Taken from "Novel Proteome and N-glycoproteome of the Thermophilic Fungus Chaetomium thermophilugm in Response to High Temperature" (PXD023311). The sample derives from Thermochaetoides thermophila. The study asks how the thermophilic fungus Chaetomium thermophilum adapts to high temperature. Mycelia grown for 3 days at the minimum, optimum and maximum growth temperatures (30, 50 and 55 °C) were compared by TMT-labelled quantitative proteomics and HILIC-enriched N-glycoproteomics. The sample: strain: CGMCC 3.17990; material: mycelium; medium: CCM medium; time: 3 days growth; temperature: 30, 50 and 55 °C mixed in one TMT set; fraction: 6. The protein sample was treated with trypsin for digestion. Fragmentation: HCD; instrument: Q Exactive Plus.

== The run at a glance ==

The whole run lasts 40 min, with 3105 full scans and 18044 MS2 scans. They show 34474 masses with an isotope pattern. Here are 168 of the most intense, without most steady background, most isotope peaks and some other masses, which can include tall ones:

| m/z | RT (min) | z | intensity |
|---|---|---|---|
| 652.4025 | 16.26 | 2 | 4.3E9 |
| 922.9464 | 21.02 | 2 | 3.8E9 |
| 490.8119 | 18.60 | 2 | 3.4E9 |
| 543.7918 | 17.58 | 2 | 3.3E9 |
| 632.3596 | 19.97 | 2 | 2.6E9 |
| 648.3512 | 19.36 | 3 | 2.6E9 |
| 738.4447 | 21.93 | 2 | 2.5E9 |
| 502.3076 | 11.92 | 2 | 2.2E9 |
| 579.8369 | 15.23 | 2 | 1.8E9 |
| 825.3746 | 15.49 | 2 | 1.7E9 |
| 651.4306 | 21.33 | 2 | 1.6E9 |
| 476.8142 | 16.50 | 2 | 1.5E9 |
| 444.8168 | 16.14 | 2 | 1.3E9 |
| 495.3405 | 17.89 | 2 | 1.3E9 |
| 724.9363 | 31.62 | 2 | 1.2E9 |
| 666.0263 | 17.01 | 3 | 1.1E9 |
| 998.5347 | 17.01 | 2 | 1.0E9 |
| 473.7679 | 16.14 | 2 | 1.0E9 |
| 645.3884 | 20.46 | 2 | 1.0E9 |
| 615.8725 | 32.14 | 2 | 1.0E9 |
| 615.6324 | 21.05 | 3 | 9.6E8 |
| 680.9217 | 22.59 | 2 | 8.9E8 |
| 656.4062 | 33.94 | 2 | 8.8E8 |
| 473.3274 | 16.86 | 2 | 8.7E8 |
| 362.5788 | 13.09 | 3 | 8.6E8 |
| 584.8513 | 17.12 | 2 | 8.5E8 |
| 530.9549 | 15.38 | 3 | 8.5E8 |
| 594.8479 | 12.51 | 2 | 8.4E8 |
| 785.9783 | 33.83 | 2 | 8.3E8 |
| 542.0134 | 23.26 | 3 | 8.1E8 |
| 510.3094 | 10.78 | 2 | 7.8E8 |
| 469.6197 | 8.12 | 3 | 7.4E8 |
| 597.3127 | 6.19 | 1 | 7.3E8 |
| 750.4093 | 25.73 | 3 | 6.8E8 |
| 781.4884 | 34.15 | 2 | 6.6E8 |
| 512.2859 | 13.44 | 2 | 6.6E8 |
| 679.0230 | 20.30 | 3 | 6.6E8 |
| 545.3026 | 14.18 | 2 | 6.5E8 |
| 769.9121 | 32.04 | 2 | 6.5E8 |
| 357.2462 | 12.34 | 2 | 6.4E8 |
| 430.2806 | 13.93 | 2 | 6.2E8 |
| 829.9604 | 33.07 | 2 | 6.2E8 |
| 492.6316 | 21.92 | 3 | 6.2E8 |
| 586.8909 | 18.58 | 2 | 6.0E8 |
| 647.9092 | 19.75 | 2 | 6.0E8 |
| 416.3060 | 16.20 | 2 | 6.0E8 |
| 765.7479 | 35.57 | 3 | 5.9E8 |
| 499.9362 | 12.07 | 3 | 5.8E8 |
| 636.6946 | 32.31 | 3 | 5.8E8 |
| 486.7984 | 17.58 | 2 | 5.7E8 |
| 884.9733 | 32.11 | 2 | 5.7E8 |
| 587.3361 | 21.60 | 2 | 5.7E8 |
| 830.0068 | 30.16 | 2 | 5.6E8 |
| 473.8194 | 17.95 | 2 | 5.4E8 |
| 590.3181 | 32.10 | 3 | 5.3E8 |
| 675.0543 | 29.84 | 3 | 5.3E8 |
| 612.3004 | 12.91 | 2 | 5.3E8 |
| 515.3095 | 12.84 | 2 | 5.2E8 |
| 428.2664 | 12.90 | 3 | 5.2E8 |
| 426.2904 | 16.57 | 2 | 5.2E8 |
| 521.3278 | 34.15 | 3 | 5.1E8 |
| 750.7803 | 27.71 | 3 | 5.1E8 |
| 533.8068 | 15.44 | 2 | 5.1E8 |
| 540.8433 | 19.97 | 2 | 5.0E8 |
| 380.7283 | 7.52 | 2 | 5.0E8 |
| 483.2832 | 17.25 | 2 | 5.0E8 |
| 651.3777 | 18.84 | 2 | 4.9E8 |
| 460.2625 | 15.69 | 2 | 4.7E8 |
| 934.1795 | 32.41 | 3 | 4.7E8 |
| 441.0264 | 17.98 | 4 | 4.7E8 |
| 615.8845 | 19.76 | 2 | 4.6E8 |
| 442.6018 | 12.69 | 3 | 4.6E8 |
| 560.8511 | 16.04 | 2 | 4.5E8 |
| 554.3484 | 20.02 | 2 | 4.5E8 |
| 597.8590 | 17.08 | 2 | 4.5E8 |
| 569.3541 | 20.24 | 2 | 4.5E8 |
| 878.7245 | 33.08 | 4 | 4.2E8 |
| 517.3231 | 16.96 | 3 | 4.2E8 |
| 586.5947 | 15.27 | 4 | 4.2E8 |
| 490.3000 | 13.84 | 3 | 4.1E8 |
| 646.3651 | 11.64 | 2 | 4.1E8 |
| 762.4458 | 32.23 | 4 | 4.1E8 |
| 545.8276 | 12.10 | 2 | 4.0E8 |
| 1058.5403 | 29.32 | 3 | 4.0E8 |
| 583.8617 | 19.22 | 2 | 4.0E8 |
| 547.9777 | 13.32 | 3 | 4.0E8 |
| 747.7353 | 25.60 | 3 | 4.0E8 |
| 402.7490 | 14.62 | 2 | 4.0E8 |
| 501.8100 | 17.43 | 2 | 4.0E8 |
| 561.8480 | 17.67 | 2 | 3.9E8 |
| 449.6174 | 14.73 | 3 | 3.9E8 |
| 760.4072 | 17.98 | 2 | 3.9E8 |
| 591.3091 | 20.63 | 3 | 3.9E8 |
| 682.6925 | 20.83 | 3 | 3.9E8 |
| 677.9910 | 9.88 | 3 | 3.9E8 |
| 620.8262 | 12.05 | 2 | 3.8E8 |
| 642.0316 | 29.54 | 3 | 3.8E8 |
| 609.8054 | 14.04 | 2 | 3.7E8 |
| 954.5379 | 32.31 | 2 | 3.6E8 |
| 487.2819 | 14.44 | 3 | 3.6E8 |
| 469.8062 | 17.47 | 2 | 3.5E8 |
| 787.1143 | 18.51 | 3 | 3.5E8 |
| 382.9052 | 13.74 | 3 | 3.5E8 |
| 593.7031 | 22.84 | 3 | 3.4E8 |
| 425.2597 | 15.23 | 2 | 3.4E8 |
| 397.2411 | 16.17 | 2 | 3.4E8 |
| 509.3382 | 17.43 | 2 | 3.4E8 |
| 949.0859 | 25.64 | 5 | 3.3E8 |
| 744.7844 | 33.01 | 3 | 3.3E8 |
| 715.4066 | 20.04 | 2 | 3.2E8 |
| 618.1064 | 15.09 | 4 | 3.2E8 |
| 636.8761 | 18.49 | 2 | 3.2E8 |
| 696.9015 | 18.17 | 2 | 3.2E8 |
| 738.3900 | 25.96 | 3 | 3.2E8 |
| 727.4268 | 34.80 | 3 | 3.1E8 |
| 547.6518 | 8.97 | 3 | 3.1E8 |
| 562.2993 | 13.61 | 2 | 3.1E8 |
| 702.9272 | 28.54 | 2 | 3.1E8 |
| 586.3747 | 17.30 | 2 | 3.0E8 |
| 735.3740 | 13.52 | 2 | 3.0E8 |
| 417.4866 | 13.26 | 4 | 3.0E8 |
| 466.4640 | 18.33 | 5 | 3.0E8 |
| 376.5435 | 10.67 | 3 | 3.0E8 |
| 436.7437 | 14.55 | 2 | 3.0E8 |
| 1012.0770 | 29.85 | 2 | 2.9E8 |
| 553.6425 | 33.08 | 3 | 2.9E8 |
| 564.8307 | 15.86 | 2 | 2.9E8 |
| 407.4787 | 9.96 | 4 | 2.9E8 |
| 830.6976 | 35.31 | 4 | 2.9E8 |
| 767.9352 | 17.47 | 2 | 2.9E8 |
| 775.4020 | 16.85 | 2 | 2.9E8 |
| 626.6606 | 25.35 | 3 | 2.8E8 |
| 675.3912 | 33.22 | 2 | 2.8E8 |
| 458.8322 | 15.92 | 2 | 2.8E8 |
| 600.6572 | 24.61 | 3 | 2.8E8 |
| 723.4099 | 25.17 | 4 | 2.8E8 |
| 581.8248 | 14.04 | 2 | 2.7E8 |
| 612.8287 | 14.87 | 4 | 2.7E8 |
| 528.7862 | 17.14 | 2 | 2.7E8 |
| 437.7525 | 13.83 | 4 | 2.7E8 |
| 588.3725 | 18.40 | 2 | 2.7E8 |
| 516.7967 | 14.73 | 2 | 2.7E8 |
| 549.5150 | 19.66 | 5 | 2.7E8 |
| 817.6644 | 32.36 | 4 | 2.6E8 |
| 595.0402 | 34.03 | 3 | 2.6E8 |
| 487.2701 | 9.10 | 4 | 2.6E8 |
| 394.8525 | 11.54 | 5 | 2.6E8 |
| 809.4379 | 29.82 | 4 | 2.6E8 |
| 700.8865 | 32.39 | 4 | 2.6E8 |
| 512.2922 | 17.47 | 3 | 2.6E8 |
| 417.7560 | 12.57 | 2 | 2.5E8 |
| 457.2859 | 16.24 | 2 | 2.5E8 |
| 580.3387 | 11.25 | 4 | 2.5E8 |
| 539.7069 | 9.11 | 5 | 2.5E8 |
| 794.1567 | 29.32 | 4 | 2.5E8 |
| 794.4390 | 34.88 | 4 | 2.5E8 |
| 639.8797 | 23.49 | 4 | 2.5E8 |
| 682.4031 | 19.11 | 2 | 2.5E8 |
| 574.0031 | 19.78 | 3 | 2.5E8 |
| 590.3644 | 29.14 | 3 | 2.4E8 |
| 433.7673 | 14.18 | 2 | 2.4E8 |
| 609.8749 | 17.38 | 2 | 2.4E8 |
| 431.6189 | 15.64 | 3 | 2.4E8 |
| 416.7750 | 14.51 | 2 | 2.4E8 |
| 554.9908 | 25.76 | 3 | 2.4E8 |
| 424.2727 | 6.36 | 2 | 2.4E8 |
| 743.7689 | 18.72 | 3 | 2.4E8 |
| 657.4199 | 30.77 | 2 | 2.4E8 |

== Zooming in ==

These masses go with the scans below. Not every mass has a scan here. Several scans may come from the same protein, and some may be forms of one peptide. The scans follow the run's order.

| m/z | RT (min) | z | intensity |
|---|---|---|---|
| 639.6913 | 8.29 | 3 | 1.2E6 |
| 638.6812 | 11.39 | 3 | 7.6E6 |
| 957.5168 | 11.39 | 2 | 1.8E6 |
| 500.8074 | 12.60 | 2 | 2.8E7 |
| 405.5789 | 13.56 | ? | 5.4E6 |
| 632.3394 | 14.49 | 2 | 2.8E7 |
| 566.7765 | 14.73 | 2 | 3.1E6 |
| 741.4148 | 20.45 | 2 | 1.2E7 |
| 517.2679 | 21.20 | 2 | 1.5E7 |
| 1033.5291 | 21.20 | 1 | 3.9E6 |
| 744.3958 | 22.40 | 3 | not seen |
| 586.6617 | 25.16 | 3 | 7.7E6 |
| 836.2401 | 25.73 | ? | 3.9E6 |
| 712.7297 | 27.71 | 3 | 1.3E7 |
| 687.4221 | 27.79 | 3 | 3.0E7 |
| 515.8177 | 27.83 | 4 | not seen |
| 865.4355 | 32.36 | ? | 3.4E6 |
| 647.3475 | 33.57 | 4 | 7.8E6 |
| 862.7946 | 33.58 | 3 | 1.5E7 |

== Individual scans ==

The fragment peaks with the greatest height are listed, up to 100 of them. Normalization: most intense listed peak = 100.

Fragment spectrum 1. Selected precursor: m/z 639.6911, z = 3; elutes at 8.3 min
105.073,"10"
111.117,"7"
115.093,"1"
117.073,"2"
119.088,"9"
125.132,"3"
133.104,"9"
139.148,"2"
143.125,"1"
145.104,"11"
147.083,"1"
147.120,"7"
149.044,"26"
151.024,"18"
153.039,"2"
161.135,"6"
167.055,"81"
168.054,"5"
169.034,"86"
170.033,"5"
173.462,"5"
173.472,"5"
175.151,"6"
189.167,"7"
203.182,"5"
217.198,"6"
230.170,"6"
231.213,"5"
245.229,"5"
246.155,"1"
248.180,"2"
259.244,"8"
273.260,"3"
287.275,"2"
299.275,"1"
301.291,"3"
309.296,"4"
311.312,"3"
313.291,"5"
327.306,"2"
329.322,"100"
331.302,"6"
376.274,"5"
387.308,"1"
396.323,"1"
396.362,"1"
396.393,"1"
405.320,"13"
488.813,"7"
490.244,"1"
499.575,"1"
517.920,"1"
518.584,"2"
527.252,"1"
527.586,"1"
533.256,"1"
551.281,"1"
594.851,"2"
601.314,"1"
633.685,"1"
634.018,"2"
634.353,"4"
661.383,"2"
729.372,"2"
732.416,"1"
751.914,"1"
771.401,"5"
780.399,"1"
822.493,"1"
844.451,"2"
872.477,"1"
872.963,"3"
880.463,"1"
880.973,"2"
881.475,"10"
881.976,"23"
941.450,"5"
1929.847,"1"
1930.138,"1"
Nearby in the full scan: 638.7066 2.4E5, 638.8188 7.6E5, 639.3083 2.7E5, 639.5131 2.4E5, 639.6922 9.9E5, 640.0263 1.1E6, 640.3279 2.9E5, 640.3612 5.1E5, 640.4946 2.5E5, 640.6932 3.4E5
ID: [+229.1629]-GQGEQPDK[+229.1629]QDK[+229.1629] (confidence 90%)
Protein: Uncharacterized protein (CTHT_0060180, G0SEY9, Chaetomium thermophilum)
Fragment matches:
* 376.27 = y1+
* 246.16 = y2++
* 488.81 = y4++
* 594.85 = y6++
* 751.91 = y9++
* 601.31 = b4+
* 729.37 = b5+
* 941.45 = b7+
* 771.40 = b10++
* 633.69 = precursor-H2O+++
* 634.02 = precursor-NH3+++
* 230.17 = whole tag
* 634.35 = precursor-NH3+++ M+1

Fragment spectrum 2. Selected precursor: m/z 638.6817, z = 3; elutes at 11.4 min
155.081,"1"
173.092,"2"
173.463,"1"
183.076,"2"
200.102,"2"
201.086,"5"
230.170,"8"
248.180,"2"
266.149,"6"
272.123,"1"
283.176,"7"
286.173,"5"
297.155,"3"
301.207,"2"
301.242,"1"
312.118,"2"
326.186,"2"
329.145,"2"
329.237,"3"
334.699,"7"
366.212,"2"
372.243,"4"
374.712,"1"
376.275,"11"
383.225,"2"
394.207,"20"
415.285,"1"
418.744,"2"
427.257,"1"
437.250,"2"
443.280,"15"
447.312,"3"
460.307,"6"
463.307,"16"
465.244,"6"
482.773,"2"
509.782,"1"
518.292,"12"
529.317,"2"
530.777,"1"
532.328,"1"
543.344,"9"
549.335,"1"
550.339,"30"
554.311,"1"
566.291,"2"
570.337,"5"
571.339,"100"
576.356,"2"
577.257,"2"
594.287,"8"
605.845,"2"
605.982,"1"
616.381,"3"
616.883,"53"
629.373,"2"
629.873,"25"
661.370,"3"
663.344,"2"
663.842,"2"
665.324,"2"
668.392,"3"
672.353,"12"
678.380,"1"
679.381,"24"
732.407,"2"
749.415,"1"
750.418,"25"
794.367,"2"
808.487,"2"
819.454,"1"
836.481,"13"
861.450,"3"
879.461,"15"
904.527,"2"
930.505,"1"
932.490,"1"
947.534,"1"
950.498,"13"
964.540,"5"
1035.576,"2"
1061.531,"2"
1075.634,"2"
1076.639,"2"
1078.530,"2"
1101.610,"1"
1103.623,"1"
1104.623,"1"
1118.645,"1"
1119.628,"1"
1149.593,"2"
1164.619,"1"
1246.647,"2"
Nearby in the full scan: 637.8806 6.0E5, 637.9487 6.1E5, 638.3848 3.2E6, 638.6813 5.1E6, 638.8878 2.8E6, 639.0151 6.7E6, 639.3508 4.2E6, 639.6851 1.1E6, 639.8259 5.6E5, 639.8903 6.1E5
ID: [+229.1629]-AAAQPPAQAEAESSK[+229.1629] (confidence 99%)
Protein: General negative regulator of transcription subunit (CTHT_0046170, G0S9K1, Chaetomium thermophilum)
Fragment matches:
* 376.28 = y1+
* 463.31 = y2+
* 550.34 = y3+
* 679.38 = y4+
* 750.42 = y5+
* 879.46 = y6+
* 950.50 = y7+
* 1149.59 = y9+
* 1246.65 = y10+
* 672.35 = y11++
* 301.21 = b1+
* 372.24 = b2+
* 443.28 = b3+
* 571.34 = b4+
* 668.39 = b5+
* 836.48 = b7+
* 964.54 = b8+
* 1035.58 = b9+
* 1164.62 = b10+
* 532.33 = y3-H2O+
* 661.37 = y4-H2O+
* 732.41 = y5-H2O+
* 861.45 = y6-H2O+
* 932.49 = y7-H2O+
* 1061.53 = y8-NH3+
* 530.78 = y8-H2O++
* 566.29 = y9-H2O++
* 663.34 = y11-H2O++
* 663.84 = y11-NH3++
* 554.31 = b4-NH3+
* 819.45 = b7-NH3+
* 415.29 = a3+
* 543.34 = a4+
* 808.49 = a7+
* 173.09 = int AE-CO
* 183.08 = int AE-H2O
* 200.10 = int AQ
* 201.09 = int AE
* 266.15 = int PPA
* 272.12 = int AEA
* 297.16 = int AQP
* 329.15 = int QAE
* 394.21 = int AQPP
* 465.24 = int PPAQA
* 594.29 = int PPAQAE
* 230.17 = whole tag

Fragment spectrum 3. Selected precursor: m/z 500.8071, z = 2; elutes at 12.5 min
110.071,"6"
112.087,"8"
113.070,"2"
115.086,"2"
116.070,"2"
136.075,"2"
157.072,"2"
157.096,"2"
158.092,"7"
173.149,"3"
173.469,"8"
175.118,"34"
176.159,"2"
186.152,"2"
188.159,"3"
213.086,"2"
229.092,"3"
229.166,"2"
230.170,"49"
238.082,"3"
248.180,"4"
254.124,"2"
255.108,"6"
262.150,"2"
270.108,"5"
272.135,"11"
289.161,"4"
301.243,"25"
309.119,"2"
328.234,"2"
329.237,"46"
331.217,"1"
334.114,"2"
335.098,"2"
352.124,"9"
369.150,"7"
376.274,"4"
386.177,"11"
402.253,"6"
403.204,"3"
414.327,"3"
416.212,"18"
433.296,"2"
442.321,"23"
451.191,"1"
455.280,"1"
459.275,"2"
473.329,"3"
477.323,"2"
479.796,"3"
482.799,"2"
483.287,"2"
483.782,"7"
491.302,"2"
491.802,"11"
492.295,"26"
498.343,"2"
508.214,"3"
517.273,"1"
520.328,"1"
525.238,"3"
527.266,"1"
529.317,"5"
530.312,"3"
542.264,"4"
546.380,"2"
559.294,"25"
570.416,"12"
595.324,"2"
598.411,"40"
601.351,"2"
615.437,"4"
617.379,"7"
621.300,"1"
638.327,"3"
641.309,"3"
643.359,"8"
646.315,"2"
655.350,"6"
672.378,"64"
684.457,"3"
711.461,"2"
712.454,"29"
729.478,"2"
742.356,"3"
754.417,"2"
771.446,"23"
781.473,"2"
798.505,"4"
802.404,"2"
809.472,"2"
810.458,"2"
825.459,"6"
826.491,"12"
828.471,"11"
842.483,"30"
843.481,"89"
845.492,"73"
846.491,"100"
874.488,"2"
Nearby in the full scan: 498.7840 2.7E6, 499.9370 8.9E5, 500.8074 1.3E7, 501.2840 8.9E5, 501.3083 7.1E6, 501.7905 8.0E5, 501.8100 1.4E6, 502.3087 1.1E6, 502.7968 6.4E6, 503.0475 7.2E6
ID: [+229.1629]-VIGVNNR (confidence 95%)
Protein: Multifunctional tryptophan biosynthesis protein (CTHT_0070860, G0SFH6, Chaetomium thermophilum)
Fragment matches:
* 175.12 = y1+
* 289.16 = y2+
* 403.20 = y3+
* 559.29 = y5+
* 672.38 = y6+
* 329.24 = b1+
* 442.32 = b2+
* 598.41 = b4+
* 712.45 = b5+
* 826.49 = b6+
* 158.09 = y1-NH3+
* 272.14 = y2-NH3+
* 386.18 = y3-NH3+
* 542.26 = y5-NH3+
* 655.35 = y6-NH3+
* 809.47 = b6-NH3+
* 301.24 = a1+
* 414.33 = a2+
* 570.42 = a4+
* 684.46 = a5+
* 798.51 = a6+
* 491.80 = precursor-H2O++
* 492.30 = precursor-NH3++
* 112.09 = imm. R-NH3
* 230.17 = whole tag
Further peaks fit a co-eluting peptide: [+229.1629]-DALNLTNQHSR/3 at m/z 499.94, with y2+ 262.15, y4+ 527.27, b3+ 529.32, y5+ 641.31, b4+ 643.36, y6+ 742.36

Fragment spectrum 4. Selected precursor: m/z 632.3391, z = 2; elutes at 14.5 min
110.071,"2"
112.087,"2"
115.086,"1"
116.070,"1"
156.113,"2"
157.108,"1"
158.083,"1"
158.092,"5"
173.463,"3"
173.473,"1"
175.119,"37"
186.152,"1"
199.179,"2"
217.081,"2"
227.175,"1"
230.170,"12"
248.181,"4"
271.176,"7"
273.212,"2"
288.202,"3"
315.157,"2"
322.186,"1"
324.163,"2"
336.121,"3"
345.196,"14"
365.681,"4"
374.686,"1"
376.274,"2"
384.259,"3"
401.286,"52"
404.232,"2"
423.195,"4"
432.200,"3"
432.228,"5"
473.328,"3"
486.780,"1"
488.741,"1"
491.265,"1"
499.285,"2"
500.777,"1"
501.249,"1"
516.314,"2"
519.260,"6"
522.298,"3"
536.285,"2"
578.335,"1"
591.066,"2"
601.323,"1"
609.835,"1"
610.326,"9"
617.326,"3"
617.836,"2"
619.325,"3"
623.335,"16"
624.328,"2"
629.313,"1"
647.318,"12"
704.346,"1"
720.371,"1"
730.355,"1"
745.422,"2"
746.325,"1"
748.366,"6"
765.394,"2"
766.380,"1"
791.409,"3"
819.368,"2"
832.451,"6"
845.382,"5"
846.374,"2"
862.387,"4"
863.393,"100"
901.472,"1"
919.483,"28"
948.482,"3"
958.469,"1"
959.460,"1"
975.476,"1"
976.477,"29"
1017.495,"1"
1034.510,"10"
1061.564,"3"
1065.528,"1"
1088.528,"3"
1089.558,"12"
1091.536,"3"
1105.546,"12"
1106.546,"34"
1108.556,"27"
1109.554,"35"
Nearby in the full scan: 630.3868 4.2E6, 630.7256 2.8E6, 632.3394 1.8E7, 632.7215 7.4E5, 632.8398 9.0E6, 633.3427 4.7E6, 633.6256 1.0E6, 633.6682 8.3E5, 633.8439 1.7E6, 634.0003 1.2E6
ID: [+229.1629]-DSSQTDLLR (confidence 99%)
Protein: Multifunctional tryptophan biosynthesis protein (CTHT_0070860, G0SFH6, Chaetomium thermophilum)
Fragment matches:
* 175.12 = y1+
* 288.20 = y2+
* 401.29 = y3+
* 516.31 = y4+
* 745.42 = y6+
* 832.45 = y7+
* 919.48 = y8+
* 345.20 = b1+
* 432.23 = b2+
* 519.26 = b3+
* 647.32 = b4+
* 748.37 = b5+
* 863.39 = b6+
* 976.48 = b7+
* 1089.56 = b8+
* 157.11 = y1-H2O+
* 158.09 = y1-NH3+
* 271.18 = y2-NH3+
* 384.26 = y3-NH3+
* 499.29 = y4-NH3+
* 901.47 = y8-H2O+
* 501.25 = b3-H2O+
* 629.31 = b4-H2O+
* 730.36 = b5-H2O+
* 845.38 = b6-H2O+
* 846.37 = b6-NH3+
* 958.47 = b7-H2O+
* 404.23 = a2+
* 491.27 = a3+
* 619.33 = a4+
* 720.37 = a5+
* 948.48 = a7+
* 1061.56 = a8+
* 623.34 = precursor-H2O++
* 199.18 = int LL-CO
* 217.08 = int TD
* 227.18 = int LL
* 112.09 = imm. R-NH3
* 230.17 = whole tag

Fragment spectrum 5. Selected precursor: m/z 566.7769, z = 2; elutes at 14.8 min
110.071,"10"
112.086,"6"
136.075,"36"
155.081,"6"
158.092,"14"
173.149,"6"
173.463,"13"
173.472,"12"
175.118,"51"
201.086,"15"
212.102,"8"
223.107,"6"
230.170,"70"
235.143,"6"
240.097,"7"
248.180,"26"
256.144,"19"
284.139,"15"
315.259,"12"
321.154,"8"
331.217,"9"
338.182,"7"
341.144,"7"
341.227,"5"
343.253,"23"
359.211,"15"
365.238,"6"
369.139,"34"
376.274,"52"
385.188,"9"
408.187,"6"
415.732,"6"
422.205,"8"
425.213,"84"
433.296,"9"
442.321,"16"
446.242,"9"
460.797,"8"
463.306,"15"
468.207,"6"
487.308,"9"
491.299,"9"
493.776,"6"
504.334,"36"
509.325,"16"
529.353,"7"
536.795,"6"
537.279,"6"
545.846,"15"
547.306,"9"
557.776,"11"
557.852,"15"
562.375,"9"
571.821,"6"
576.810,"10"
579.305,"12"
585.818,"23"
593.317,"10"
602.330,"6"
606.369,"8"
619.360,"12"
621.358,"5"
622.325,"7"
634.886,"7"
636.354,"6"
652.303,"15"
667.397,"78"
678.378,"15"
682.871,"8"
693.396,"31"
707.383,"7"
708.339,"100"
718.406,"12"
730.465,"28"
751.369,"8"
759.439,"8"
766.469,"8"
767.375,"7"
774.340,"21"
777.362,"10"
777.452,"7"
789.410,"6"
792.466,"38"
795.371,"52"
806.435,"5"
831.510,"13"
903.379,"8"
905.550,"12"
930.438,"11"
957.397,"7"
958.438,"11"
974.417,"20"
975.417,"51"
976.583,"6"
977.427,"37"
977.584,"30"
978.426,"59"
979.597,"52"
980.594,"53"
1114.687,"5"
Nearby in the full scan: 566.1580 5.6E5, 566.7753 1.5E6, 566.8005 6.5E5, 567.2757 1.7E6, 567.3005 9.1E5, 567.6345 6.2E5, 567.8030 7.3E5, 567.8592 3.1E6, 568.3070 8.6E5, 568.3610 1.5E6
ID: [+229.1629]-ESFDSYR (confidence 99%)
Protein: Uncharacterized protein (CTHT_0003120, G0RZI9, Chaetomium thermophilum)
Fragment matches:
* 175.12 = y1+
* 338.18 = y2+
* 425.21 = y3+
* 774.34 = y6+
* 359.21 = b1+
* 446.24 = b2+
* 593.32 = b3+
* 708.34 = b4+
* 795.37 = b5+
* 958.44 = b6+
* 158.09 = y1-NH3+
* 321.15 = y2-NH3+
* 408.19 = y3-NH3+
* 777.36 = b5-H2O+
* 331.22 = a1+
* 767.38 = a5+
* 930.44 = a6+
* 557.78 = precursor-H2O++
* 112.09 = imm. R-NH3
* 136.08 = imm. Y
* 230.17 = whole tag

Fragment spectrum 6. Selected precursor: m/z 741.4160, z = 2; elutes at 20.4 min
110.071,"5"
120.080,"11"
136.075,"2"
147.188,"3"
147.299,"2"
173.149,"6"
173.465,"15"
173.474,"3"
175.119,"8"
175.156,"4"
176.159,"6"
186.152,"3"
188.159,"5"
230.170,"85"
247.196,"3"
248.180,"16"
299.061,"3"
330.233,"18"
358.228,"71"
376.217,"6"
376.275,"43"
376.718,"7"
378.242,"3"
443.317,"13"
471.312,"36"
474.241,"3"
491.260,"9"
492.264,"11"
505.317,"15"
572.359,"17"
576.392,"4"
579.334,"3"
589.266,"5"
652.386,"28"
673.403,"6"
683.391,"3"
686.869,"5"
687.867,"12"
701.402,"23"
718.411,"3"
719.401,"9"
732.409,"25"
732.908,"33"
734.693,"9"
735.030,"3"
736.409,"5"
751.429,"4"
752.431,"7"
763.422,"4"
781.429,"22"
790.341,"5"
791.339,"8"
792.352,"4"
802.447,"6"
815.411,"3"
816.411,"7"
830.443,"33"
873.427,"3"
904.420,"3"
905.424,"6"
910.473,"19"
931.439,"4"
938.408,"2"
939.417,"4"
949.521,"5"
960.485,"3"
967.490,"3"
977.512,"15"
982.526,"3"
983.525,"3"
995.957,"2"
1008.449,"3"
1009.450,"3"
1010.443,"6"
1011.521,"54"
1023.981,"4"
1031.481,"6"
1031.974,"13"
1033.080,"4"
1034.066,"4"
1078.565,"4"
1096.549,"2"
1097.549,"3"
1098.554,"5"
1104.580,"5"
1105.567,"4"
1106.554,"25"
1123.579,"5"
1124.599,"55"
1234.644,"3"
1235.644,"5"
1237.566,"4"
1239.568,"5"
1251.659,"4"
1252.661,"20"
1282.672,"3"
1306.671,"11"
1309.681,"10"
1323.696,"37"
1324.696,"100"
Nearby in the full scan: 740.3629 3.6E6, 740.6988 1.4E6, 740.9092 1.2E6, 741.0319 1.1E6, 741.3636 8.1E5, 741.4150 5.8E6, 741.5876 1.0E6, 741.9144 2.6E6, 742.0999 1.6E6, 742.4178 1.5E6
ID: [+229.1629]-QITEEFEK[+229.1629] (confidence 99%)
Protein: General negative regulator of transcription subunit (CTHT_0046170, G0S9K1, Chaetomium thermophilum)
Fragment matches:
* 376.28 = y1+
* 505.32 = y2+
* 652.39 = y3+
* 781.43 = y4+
* 910.47 = y5+
* 1011.52 = y6+
* 1124.60 = y7+
* 358.23 = b1+
* 471.31 = b2+
* 572.36 = b3+
* 701.40 = b4+
* 830.44 = b5+
* 977.51 = b6+
* 1106.55 = b7+
* 763.42 = y4-H2O+
* 683.39 = b4-H2O+
* 960.49 = b6-NH3+
* 330.23 = a1+
* 443.32 = a2+
* 673.40 = a4+
* 802.45 = a5+
* 949.52 = a6+
* 1078.57 = a7+
* 732.41 = precursor-H2O++
* 732.91 = precursor-NH3++
* 120.08 = imm. F
* 230.17 = whole tag

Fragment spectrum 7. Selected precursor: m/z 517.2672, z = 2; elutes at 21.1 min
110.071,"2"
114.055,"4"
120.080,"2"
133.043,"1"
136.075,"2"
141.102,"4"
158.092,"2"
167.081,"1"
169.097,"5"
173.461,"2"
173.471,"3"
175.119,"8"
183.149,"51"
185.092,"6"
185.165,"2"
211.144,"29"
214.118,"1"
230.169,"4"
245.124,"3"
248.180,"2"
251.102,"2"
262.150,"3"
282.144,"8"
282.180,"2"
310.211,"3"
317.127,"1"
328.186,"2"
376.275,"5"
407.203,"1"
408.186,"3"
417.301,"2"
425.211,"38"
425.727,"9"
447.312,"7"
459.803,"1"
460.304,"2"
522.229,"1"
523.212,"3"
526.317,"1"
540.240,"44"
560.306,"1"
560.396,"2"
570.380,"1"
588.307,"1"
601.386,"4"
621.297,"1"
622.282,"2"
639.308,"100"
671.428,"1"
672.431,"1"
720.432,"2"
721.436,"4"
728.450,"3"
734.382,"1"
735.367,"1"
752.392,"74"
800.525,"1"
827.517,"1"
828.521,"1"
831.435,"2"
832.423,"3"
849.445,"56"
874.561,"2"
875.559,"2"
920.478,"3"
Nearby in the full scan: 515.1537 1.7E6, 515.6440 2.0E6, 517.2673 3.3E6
ID: [+42.0106]-AAPLVDYSR (confidence 99%)
Protein: Multifunctional tryptophan biosynthesis protein (CTHT_0070860, G0SFH6, Chaetomium thermophilum)
Fragment matches:
* 175.12 = y1+
* 262.15 = y2+
* 425.21 = y3+
* 540.24 = y4+
* 639.31 = y5+
* 752.39 = y6+
* 849.45 = y7+
* 920.48 = y8+
* 114.06 = b1+
* 185.09 = b2+
* 282.14 = b3+
* 158.09 = y1-NH3+
* 245.12 = y2-NH3+
* 407.20 = y3-H2O+
* 408.19 = y3-NH3+
* 522.23 = y4-H2O+
* 523.21 = y4-NH3+
* 621.30 = y5-H2O+
* 622.28 = y5-NH3+
* 734.38 = y6-H2O+
* 735.37 = y6-NH3+
* 831.44 = y7-H2O+
* 832.42 = y7-NH3+
* 167.08 = b2-H2O+
* 141.10 = int AP-CO
* 169.10 = int AP
* 183.15 = int PL-CO
* 211.14 = int PL
* 251.10 = int YS
* 282.18 = int APL
* 310.21 = int PLV
* 328.19 = int LVD
* 136.08 = imm. Y

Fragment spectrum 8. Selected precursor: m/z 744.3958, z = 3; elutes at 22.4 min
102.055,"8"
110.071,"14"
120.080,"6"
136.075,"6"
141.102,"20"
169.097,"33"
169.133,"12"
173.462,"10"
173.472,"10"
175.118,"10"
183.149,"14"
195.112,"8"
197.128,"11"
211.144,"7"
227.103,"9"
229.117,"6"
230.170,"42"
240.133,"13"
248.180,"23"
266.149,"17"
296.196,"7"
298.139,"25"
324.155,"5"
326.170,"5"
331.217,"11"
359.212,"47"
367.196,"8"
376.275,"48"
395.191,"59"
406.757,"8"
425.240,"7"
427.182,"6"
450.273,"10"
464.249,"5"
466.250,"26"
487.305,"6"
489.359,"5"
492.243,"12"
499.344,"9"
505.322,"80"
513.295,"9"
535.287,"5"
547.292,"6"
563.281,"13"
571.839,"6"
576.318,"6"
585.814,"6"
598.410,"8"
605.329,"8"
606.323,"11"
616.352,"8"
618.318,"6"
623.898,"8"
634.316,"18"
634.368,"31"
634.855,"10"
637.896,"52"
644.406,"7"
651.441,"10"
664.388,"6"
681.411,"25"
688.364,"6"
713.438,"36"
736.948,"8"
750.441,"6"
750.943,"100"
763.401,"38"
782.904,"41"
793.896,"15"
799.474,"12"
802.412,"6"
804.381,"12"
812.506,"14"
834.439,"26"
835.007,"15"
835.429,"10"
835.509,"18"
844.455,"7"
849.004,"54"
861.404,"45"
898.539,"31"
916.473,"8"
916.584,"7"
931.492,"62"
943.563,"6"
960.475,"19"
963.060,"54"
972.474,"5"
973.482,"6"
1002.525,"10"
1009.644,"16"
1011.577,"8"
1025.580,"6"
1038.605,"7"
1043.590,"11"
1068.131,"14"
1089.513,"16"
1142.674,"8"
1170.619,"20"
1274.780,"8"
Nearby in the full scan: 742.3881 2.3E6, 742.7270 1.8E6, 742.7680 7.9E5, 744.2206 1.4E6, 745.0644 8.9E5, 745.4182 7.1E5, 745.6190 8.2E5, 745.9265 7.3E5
ID: [+229.1629]-VVAVDVSSGVEVGGEQSVER (confidence 90%)
Protein: Multifunctional tryptophan biosynthesis protein (CTHT_0070860, G0SFH6, Chaetomium thermophilum)
Fragment matches:
* 175.12 = y1+
* 618.32 = y5+
* 804.38 = y7+
* 861.40 = y8+
* 960.48 = y9+
* 1089.51 = y10+
* 499.34 = b3+
* 598.41 = b4+
* 713.44 = b5+
* 812.51 = b6+
* 1043.59 = b9+
* 1025.58 = b9-H2O+
* 102.06 = imm. E
* 230.17 = whole tag

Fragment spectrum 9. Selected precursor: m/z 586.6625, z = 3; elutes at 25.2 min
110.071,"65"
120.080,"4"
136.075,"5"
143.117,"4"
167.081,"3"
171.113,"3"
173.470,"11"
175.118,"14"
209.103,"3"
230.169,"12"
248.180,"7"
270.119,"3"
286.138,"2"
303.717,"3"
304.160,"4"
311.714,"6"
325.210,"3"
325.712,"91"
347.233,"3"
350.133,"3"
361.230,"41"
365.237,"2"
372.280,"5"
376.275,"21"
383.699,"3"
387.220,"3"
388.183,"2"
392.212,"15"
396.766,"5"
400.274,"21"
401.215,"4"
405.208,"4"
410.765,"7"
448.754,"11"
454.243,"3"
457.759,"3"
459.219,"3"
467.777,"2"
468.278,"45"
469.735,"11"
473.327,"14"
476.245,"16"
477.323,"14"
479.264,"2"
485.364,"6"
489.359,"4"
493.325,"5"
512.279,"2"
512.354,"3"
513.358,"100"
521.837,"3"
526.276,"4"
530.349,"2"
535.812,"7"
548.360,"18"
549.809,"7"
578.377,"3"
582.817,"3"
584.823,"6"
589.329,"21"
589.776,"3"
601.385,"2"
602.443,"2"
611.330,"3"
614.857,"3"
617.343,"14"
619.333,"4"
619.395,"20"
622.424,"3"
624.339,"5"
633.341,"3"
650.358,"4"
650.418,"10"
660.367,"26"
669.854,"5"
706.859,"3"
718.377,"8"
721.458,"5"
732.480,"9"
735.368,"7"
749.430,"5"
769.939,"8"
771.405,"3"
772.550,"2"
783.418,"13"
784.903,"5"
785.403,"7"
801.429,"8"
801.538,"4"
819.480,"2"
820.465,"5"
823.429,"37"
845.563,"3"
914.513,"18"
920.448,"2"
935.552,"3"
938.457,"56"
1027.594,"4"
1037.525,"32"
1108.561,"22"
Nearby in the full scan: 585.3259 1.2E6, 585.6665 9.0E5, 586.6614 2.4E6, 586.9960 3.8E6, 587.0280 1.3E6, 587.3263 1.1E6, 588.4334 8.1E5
ID: [+229.1629]-GIIHAVDYAIATER (confidence 99%)
Protein: non-specific serine/threonine protein kinase (CTHT_0053150, G0SDV7, Chaetomium thermophilum)
Fragment matches:
* 175.12 = y1+
* 304.16 = y2+
* 405.21 = y3+
* 476.25 = y4+
* 589.33 = y5+
* 660.37 = y6+
* 823.43 = y7+
* 938.46 = y8+
* 469.74 = y8++
* 1037.53 = y9+
* 1108.56 = y10+
* 400.27 = b2+
* 513.36 = b3+
* 650.42 = b4+
* 325.71 = b4++
* 721.46 = b5+
* 361.23 = b5++
* 410.77 = b6++
* 935.55 = b7+
* 468.28 = b7++
* 549.81 = b8++
* 388.18 = y3-NH3+
* 459.22 = y4-NH3+
* 920.45 = y8-H2O+
* 372.28 = a2+
* 485.36 = a3+
* 622.42 = a4+
* 143.12 = int AV-CO
* 171.11 = int AV
* 209.10 = int HA
* 286.14 = int AVD
* 350.13 = int DYA
* 110.07 = imm. H
* 136.08 = imm. Y
* 230.17 = whole tag

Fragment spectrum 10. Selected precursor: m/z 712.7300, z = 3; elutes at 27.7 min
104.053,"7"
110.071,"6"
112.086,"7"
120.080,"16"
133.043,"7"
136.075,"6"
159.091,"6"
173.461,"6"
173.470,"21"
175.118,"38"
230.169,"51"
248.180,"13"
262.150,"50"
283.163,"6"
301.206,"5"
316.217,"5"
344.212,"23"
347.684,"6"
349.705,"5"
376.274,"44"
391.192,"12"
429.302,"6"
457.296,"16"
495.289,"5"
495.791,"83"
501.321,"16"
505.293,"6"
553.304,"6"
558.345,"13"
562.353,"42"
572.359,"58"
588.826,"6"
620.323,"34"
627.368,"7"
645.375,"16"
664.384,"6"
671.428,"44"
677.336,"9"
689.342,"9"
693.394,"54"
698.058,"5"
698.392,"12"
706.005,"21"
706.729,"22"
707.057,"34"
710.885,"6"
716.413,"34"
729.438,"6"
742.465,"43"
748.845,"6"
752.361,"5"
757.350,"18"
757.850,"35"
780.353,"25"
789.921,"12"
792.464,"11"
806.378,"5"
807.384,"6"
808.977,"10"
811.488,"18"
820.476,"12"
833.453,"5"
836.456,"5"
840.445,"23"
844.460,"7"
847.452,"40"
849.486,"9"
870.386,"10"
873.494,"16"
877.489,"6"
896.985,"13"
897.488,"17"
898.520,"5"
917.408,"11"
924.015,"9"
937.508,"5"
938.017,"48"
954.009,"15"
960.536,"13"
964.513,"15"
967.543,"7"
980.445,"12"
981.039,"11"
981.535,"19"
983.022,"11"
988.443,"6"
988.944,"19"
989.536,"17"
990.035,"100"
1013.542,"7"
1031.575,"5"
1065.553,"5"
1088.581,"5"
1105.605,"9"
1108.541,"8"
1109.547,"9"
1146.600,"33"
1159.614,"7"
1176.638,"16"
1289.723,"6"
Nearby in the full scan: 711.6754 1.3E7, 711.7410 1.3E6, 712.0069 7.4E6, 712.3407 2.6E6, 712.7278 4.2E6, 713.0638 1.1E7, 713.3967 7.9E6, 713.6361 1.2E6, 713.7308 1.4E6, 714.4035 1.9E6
ID: [+229.1629]-NLTSAMIADLK[+229.1629]EESR (confidence 99%)
Protein: Uncharacterized protein (CTHT_0011700, G0S0Y7, Chaetomium thermophilum)
Fragment matches:
* 175.12 = y1+
* 262.15 = y2+
* 391.19 = y3+
* 877.49 = y5+
* 495.79 = y6++
* 1105.61 = y7+
* 553.30 = y7++
* 1176.64 = y8+
* 588.83 = y8++
* 1289.72 = y9+
* 710.89 = y10++
* 789.92 = y12++
* 840.45 = y13++
* 896.99 = y14++
* 344.21 = b1+
* 457.30 = b2+
* 558.35 = b3+
* 645.38 = b4+
* 716.41 = b5+
* 847.45 = b6+
* 960.54 = b7+
* 1031.58 = b8+
* 1146.60 = b9+
* 808.98 = b11++
* 873.49 = b12++
* 938.02 = b13++
* 981.54 = b14++
* 1088.58 = y7-NH3+
* 1159.61 = y8-NH3+
* 627.37 = b4-H2O+
* 316.22 = a1+
* 429.30 = a2+
* 706.73 = precursor-H2O+++
* 707.06 = precursor-NH3+++
* 104.05 = imm. M
* 112.09 = imm. R-NH3
* 230.17 = whole tag
* 897.49 = y14++ M+1

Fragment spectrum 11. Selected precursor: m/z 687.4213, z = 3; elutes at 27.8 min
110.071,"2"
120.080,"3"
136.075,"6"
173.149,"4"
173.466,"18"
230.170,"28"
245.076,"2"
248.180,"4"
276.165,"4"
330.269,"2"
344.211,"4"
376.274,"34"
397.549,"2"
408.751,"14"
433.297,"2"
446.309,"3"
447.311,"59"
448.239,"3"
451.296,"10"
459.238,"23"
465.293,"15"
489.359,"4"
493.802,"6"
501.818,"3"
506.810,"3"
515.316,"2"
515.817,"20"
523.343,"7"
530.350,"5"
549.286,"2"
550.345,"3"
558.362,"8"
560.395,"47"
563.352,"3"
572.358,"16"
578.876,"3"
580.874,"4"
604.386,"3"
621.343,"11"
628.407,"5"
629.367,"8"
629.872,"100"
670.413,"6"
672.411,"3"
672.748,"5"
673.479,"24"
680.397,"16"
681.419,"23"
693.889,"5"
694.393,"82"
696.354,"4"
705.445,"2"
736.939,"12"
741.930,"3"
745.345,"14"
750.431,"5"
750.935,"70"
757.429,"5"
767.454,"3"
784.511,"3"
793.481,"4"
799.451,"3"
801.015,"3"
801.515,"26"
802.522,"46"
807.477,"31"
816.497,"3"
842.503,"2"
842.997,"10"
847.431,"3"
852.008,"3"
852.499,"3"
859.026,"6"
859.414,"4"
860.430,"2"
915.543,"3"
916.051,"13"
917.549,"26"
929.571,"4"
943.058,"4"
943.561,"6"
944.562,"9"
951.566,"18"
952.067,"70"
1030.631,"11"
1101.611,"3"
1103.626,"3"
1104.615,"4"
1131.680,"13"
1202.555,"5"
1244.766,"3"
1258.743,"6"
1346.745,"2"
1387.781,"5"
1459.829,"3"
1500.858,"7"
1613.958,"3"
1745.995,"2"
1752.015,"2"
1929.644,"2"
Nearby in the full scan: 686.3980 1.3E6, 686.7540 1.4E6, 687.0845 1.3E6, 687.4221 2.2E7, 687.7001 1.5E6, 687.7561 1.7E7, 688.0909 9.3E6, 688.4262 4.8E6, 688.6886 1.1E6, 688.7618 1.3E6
ID: [+229.1629]-NDK[+229.1629]ITLDELIAK[+229.1629] (confidence 99%)
Protein: Multifunctional tryptophan biosynthesis protein (CTHT_0070860, G0SFH6, Chaetomium thermophilum)
Fragment matches:
* 376.27 = y1+
* 447.31 = y2+
* 560.40 = y3+
* 673.48 = y4+
* 802.52 = y5+
* 917.55 = y6+
* 1131.68 = y8+
* 1244.77 = y9+
* 801.52 = y10++
* 859.03 = y11++
* 344.21 = b1+
* 459.24 = b2+
* 816.50 = b3+
* 408.75 = b3++
* 929.57 = b4+
* 465.29 = b4++
* 1030.63 = b5+
* 515.82 = b5++
* 572.36 = b6++
* 1258.74 = b7+
* 629.87 = b7++
* 1387.78 = b8+
* 694.39 = b8++
* 1500.86 = b9+
* 750.94 = b9++
* 1613.96 = b10+
* 807.48 = b10++
* 843.00 = b11++
* 784.51 = y5-H2O+
* 506.81 = b5-H2O++
* 563.35 = b6-H2O++
* 741.93 = b9-H2O++
* 681.42 = precursor-H2O+++
* 245.08 = int DE
* 230.17 = whole tag

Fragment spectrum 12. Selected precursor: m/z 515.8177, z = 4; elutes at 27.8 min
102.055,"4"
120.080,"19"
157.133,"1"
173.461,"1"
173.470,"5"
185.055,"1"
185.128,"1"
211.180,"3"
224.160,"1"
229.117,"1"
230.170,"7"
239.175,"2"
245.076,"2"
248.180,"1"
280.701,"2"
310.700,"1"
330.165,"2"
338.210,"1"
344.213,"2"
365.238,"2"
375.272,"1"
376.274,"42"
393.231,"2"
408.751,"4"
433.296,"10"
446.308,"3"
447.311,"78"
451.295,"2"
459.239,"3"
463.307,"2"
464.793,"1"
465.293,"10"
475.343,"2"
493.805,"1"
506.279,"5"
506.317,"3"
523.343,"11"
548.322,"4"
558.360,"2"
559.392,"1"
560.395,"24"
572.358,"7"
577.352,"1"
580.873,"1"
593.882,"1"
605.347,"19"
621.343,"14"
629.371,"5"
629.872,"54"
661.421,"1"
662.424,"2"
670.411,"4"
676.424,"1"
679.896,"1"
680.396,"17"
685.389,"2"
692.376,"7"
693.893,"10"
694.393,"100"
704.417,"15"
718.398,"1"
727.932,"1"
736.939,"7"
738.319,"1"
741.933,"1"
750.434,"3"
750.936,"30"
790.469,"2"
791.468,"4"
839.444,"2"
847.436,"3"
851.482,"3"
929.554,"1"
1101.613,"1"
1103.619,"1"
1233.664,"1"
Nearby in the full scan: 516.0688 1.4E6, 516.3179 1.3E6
Same neutral mass as scan 11, at another charge and at about the same time. Recurring here: that scan's b4++, b6++, b7++, b8++, b9++, y1+, y2+ and y3+.
ID: [+229.1629]-NDK[+229.1629]ITLDELIAK[+229.1629] (confidence 99%)
Protein: Multifunctional tryptophan biosynthesis protein (CTHT_0070860, G0SFH6, Chaetomium thermophilum)
Fragment matches:
* 376.27 = y1+
* 447.31 = y2+
* 224.16 = y2++
* 560.40 = y3+
* 280.70 = y3++
* 344.21 = b1+
* 459.24 = b2+
* 408.75 = b3++
* 465.29 = b4++
* 572.36 = b6++
* 629.87 = b7++
* 694.39 = b8++
* 750.94 = b9++
* 685.39 = b8-H2O++
* 741.93 = b9-H2O++
* 157.13 = int IA-CO
* 185.13 = int IA
* 229.12 = int LD
* 245.08 = int DE
* 330.17 = int TLD
* 102.06 = imm. E
* 230.17 = whole tag

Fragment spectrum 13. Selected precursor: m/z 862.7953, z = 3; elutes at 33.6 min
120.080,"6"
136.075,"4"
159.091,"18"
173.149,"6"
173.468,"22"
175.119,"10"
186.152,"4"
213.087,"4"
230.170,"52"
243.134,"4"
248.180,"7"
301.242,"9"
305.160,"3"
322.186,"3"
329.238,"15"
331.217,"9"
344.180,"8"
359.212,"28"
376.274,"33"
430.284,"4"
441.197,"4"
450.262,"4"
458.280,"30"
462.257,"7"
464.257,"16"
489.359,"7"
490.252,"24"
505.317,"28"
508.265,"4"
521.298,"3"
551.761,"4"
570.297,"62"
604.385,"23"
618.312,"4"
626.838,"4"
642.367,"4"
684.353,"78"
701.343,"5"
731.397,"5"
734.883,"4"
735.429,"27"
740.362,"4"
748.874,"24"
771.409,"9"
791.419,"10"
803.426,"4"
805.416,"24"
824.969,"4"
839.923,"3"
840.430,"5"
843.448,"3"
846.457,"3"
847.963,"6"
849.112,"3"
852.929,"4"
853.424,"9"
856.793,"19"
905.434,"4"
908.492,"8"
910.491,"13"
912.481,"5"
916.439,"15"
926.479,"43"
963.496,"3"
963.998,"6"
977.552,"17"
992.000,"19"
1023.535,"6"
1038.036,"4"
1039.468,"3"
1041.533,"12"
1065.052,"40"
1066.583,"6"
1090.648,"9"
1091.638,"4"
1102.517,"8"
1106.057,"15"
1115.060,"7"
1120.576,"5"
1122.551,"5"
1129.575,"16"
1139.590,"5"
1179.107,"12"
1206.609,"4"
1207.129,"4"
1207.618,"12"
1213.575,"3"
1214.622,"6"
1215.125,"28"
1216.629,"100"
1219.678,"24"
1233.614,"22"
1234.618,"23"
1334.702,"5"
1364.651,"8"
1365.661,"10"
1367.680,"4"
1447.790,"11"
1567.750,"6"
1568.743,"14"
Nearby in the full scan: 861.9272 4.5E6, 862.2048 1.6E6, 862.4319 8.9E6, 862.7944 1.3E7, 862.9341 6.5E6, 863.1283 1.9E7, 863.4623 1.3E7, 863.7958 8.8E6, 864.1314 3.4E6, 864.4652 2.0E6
ID: [+229.1629]-VEPSERPDIDELIEMVEK[+229.1629] (confidence 99%)
Protein: non-specific serine/threonine protein kinase (CTHT_0053150, G0SDV7, Chaetomium thermophilum)
Fragment matches:
* 376.27 = y1+
* 505.32 = y2+
* 604.39 = y3+
* 735.43 = y4+
* 977.55 = y6+
* 1219.68 = y8+
* 1334.70 = y9+
* 1447.79 = y10+
* 908.49 = y13++
* 1065.05 = y16++
* 1129.58 = y17++
* 329.24 = b1+
* 458.28 = b2+
* 642.37 = b4+
* 771.41 = b5+
* 464.26 = b6++
* 1139.59 = b8+
* 570.30 = b8++
* 626.84 = b9++
* 684.35 = b10++
* 748.87 = b11++
* 805.42 = b12++
* 926.48 = b14++
* 992.00 = b15++
* 1041.53 = b16++
* 1106.06 = b17++
* 359.21 = y4-H2O++
* 846.46 = y5-H2O+
* 964.00 = y14-H2O++
* 1120.58 = y17-H2O++
* 910.49 = b6-NH3+
* 1122.55 = b8-NH3+
* 740.36 = b11-NH3++
* 301.24 = a1+
* 430.28 = a2+
* 856.79 = precursor-H2O+++
* 213.09 = int PD
* 243.13 = int EL
* 441.20 = int PDID
* 230.17 = whole tag

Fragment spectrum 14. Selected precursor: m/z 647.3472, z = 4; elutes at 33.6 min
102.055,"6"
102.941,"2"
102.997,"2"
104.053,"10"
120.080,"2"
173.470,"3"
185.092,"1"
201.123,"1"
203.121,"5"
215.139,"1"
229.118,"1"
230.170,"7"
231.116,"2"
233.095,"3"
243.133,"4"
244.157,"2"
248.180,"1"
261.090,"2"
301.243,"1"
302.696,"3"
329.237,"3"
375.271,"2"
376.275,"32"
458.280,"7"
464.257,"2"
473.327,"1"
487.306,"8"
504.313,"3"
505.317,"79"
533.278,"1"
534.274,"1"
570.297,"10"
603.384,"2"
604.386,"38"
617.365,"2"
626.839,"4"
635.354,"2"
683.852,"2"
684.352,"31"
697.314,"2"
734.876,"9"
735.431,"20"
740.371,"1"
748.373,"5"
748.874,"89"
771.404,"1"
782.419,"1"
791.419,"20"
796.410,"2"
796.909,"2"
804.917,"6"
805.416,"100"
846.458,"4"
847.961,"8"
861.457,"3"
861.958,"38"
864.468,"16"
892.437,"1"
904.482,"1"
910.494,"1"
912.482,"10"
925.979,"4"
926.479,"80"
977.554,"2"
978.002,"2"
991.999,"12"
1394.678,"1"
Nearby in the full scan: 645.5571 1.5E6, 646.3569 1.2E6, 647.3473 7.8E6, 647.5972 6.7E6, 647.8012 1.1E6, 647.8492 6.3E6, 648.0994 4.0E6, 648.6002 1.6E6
The same neutral mass as scan 13, in a different charge state and at about the same time. Shared peaks include that scan's b12++, b14++, b15++, y1+, y2+, y3+, y4+ and y6+.
ID: [+229.1629]-VEPSERPDIDELIEMVEK[+229.1629] (confidence 99%)
Protein: non-specific serine/threonine protein kinase (CTHT_0053150, G0SDV7, Chaetomium thermophilum)
Fragment matches:
* 376.28 = y1+
* 505.32 = y2+
* 604.39 = y3+
* 302.70 = y3++
* 735.43 = y4+
* 864.47 = y5+
* 977.55 = y6+
* 329.24 = b1+
* 458.28 = b2+
* 771.40 = b5+
* 464.26 = b6++
* 570.30 = b8++
* 626.84 = b9++
* 684.35 = b10++
* 748.87 = b11++
* 805.42 = b12++
* 861.96 = b13++
* 926.48 = b14++
* 992.00 = b15++
* 487.31 = y2-H2O+
* 244.16 = y2-H2O++
* 846.46 = y5-H2O+
* 796.41 = b12-H2O++
* 796.91 = b12-NH3++
* 301.24 = a1+
* 185.09 = int PS
* 201.12 = int DI-CO
* 203.12 = int MV-CO
* 215.14 = int EL-CO
* 229.12 = int DI
* 231.12 = int MV
* 233.10 = int EM-CO
* 243.13 = int EL
* 261.09 = int EM
* 102.06 = imm. E
* 104.05 = imm. M
* 230.17 = whole tag

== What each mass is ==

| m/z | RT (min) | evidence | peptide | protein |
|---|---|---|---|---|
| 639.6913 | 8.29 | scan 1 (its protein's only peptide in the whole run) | [+229.1629]-GQGEQPDK[+229.1629]QDK[+229.1629] | Uncharacterized protein (G0SEY9) (rests on one peptide) |
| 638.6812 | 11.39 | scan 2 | [+229.1629]-AAAQPPAQAEAESSK[+229.1629] | General negative regulator of transcription subunit (G0S9K1) |
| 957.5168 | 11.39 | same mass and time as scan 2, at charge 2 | [+229.1629]-AAAQPPAQAEAESSK[+229.1629] | General negative regulator of transcription subunit (G0S9K1) |
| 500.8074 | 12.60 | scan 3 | [+229.1629]-VIGVNNR | Multifunctional tryptophan biosynthesis protein (G0SFH6) |
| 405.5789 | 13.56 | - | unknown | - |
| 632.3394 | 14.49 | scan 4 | [+229.1629]-DSSQTDLLR | Multifunctional tryptophan biosynthesis protein (G0SFH6) |
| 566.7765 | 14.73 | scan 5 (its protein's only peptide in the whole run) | [+229.1629]-ESFDSYR | Uncharacterized protein (G0RZI9) (rests on one peptide) |
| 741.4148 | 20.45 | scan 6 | [+229.1629]-QITEEFEK[+229.1629] | General negative regulator of transcription subunit (G0S9K1) |
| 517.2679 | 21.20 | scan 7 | [+42.0106]-AAPLVDYSR | Multifunctional tryptophan biosynthesis protein (G0SFH6) |
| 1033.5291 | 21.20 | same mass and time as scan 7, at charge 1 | [+42.0106]-AAPLVDYSR | Multifunctional tryptophan biosynthesis protein (G0SFH6) |
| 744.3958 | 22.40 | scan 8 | [+229.1629]-VVAVDVSSGVEVGGEQSVER | Multifunctional tryptophan biosynthesis protein (G0SFH6) |
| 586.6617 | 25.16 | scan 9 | [+229.1629]-GIIHAVDYAIATER | non-specific serine/threonine protein kinase (G0SDV7) |
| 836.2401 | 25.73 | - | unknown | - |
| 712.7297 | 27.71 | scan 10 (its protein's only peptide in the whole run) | [+229.1629]-NLTSAMIADLK[+229.1629]EESR | Uncharacterized protein (G0S0Y7) (rests on one peptide) |
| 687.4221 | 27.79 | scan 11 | [+229.1629]-NDK[+229.1629]ITLDELIAK[+229.1629] | Multifunctional tryptophan biosynthesis protein (G0SFH6) |
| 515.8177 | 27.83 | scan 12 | [+229.1629]-NDK[+229.1629]ITLDELIAK[+229.1629] | Multifunctional tryptophan biosynthesis protein (G0SFH6) |
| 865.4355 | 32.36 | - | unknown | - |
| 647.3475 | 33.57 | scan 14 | [+229.1629]-VEPSERPDIDELIEMVEK[+229.1629] | non-specific serine/threonine protein kinase (G0SDV7) |
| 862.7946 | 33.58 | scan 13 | [+229.1629]-VEPSERPDIDELIEMVEK[+229.1629] | non-specific serine/threonine protein kinase (G0SDV7) |

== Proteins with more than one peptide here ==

- Scans 2 and 6: 2 peptides of General negative regulator of transcription subunit (CTHT_0046170, G0S9K1, Chaetomium thermophilum). These scans cover residues 421-435 and 587-594 of its 694 residues.
- Scans 3, 4, 7, 8, 11 and 12: 5 peptides of Multifunctional tryptophan biosynthesis protein (CTHT_0070860, G0SFH6, Chaetomium thermophilum). These scans cover residues 2-10, 53-64, 436-442, 674-682 and 744-763 of its 775 residues.
- Scans 9, 13 and 14: 2 peptides of non-specific serine/threonine protein kinase (CTHT_0053150, G0SDV7, Chaetomium thermophilum). These scans cover residues 90-103 and 394-411 of its 421 residues.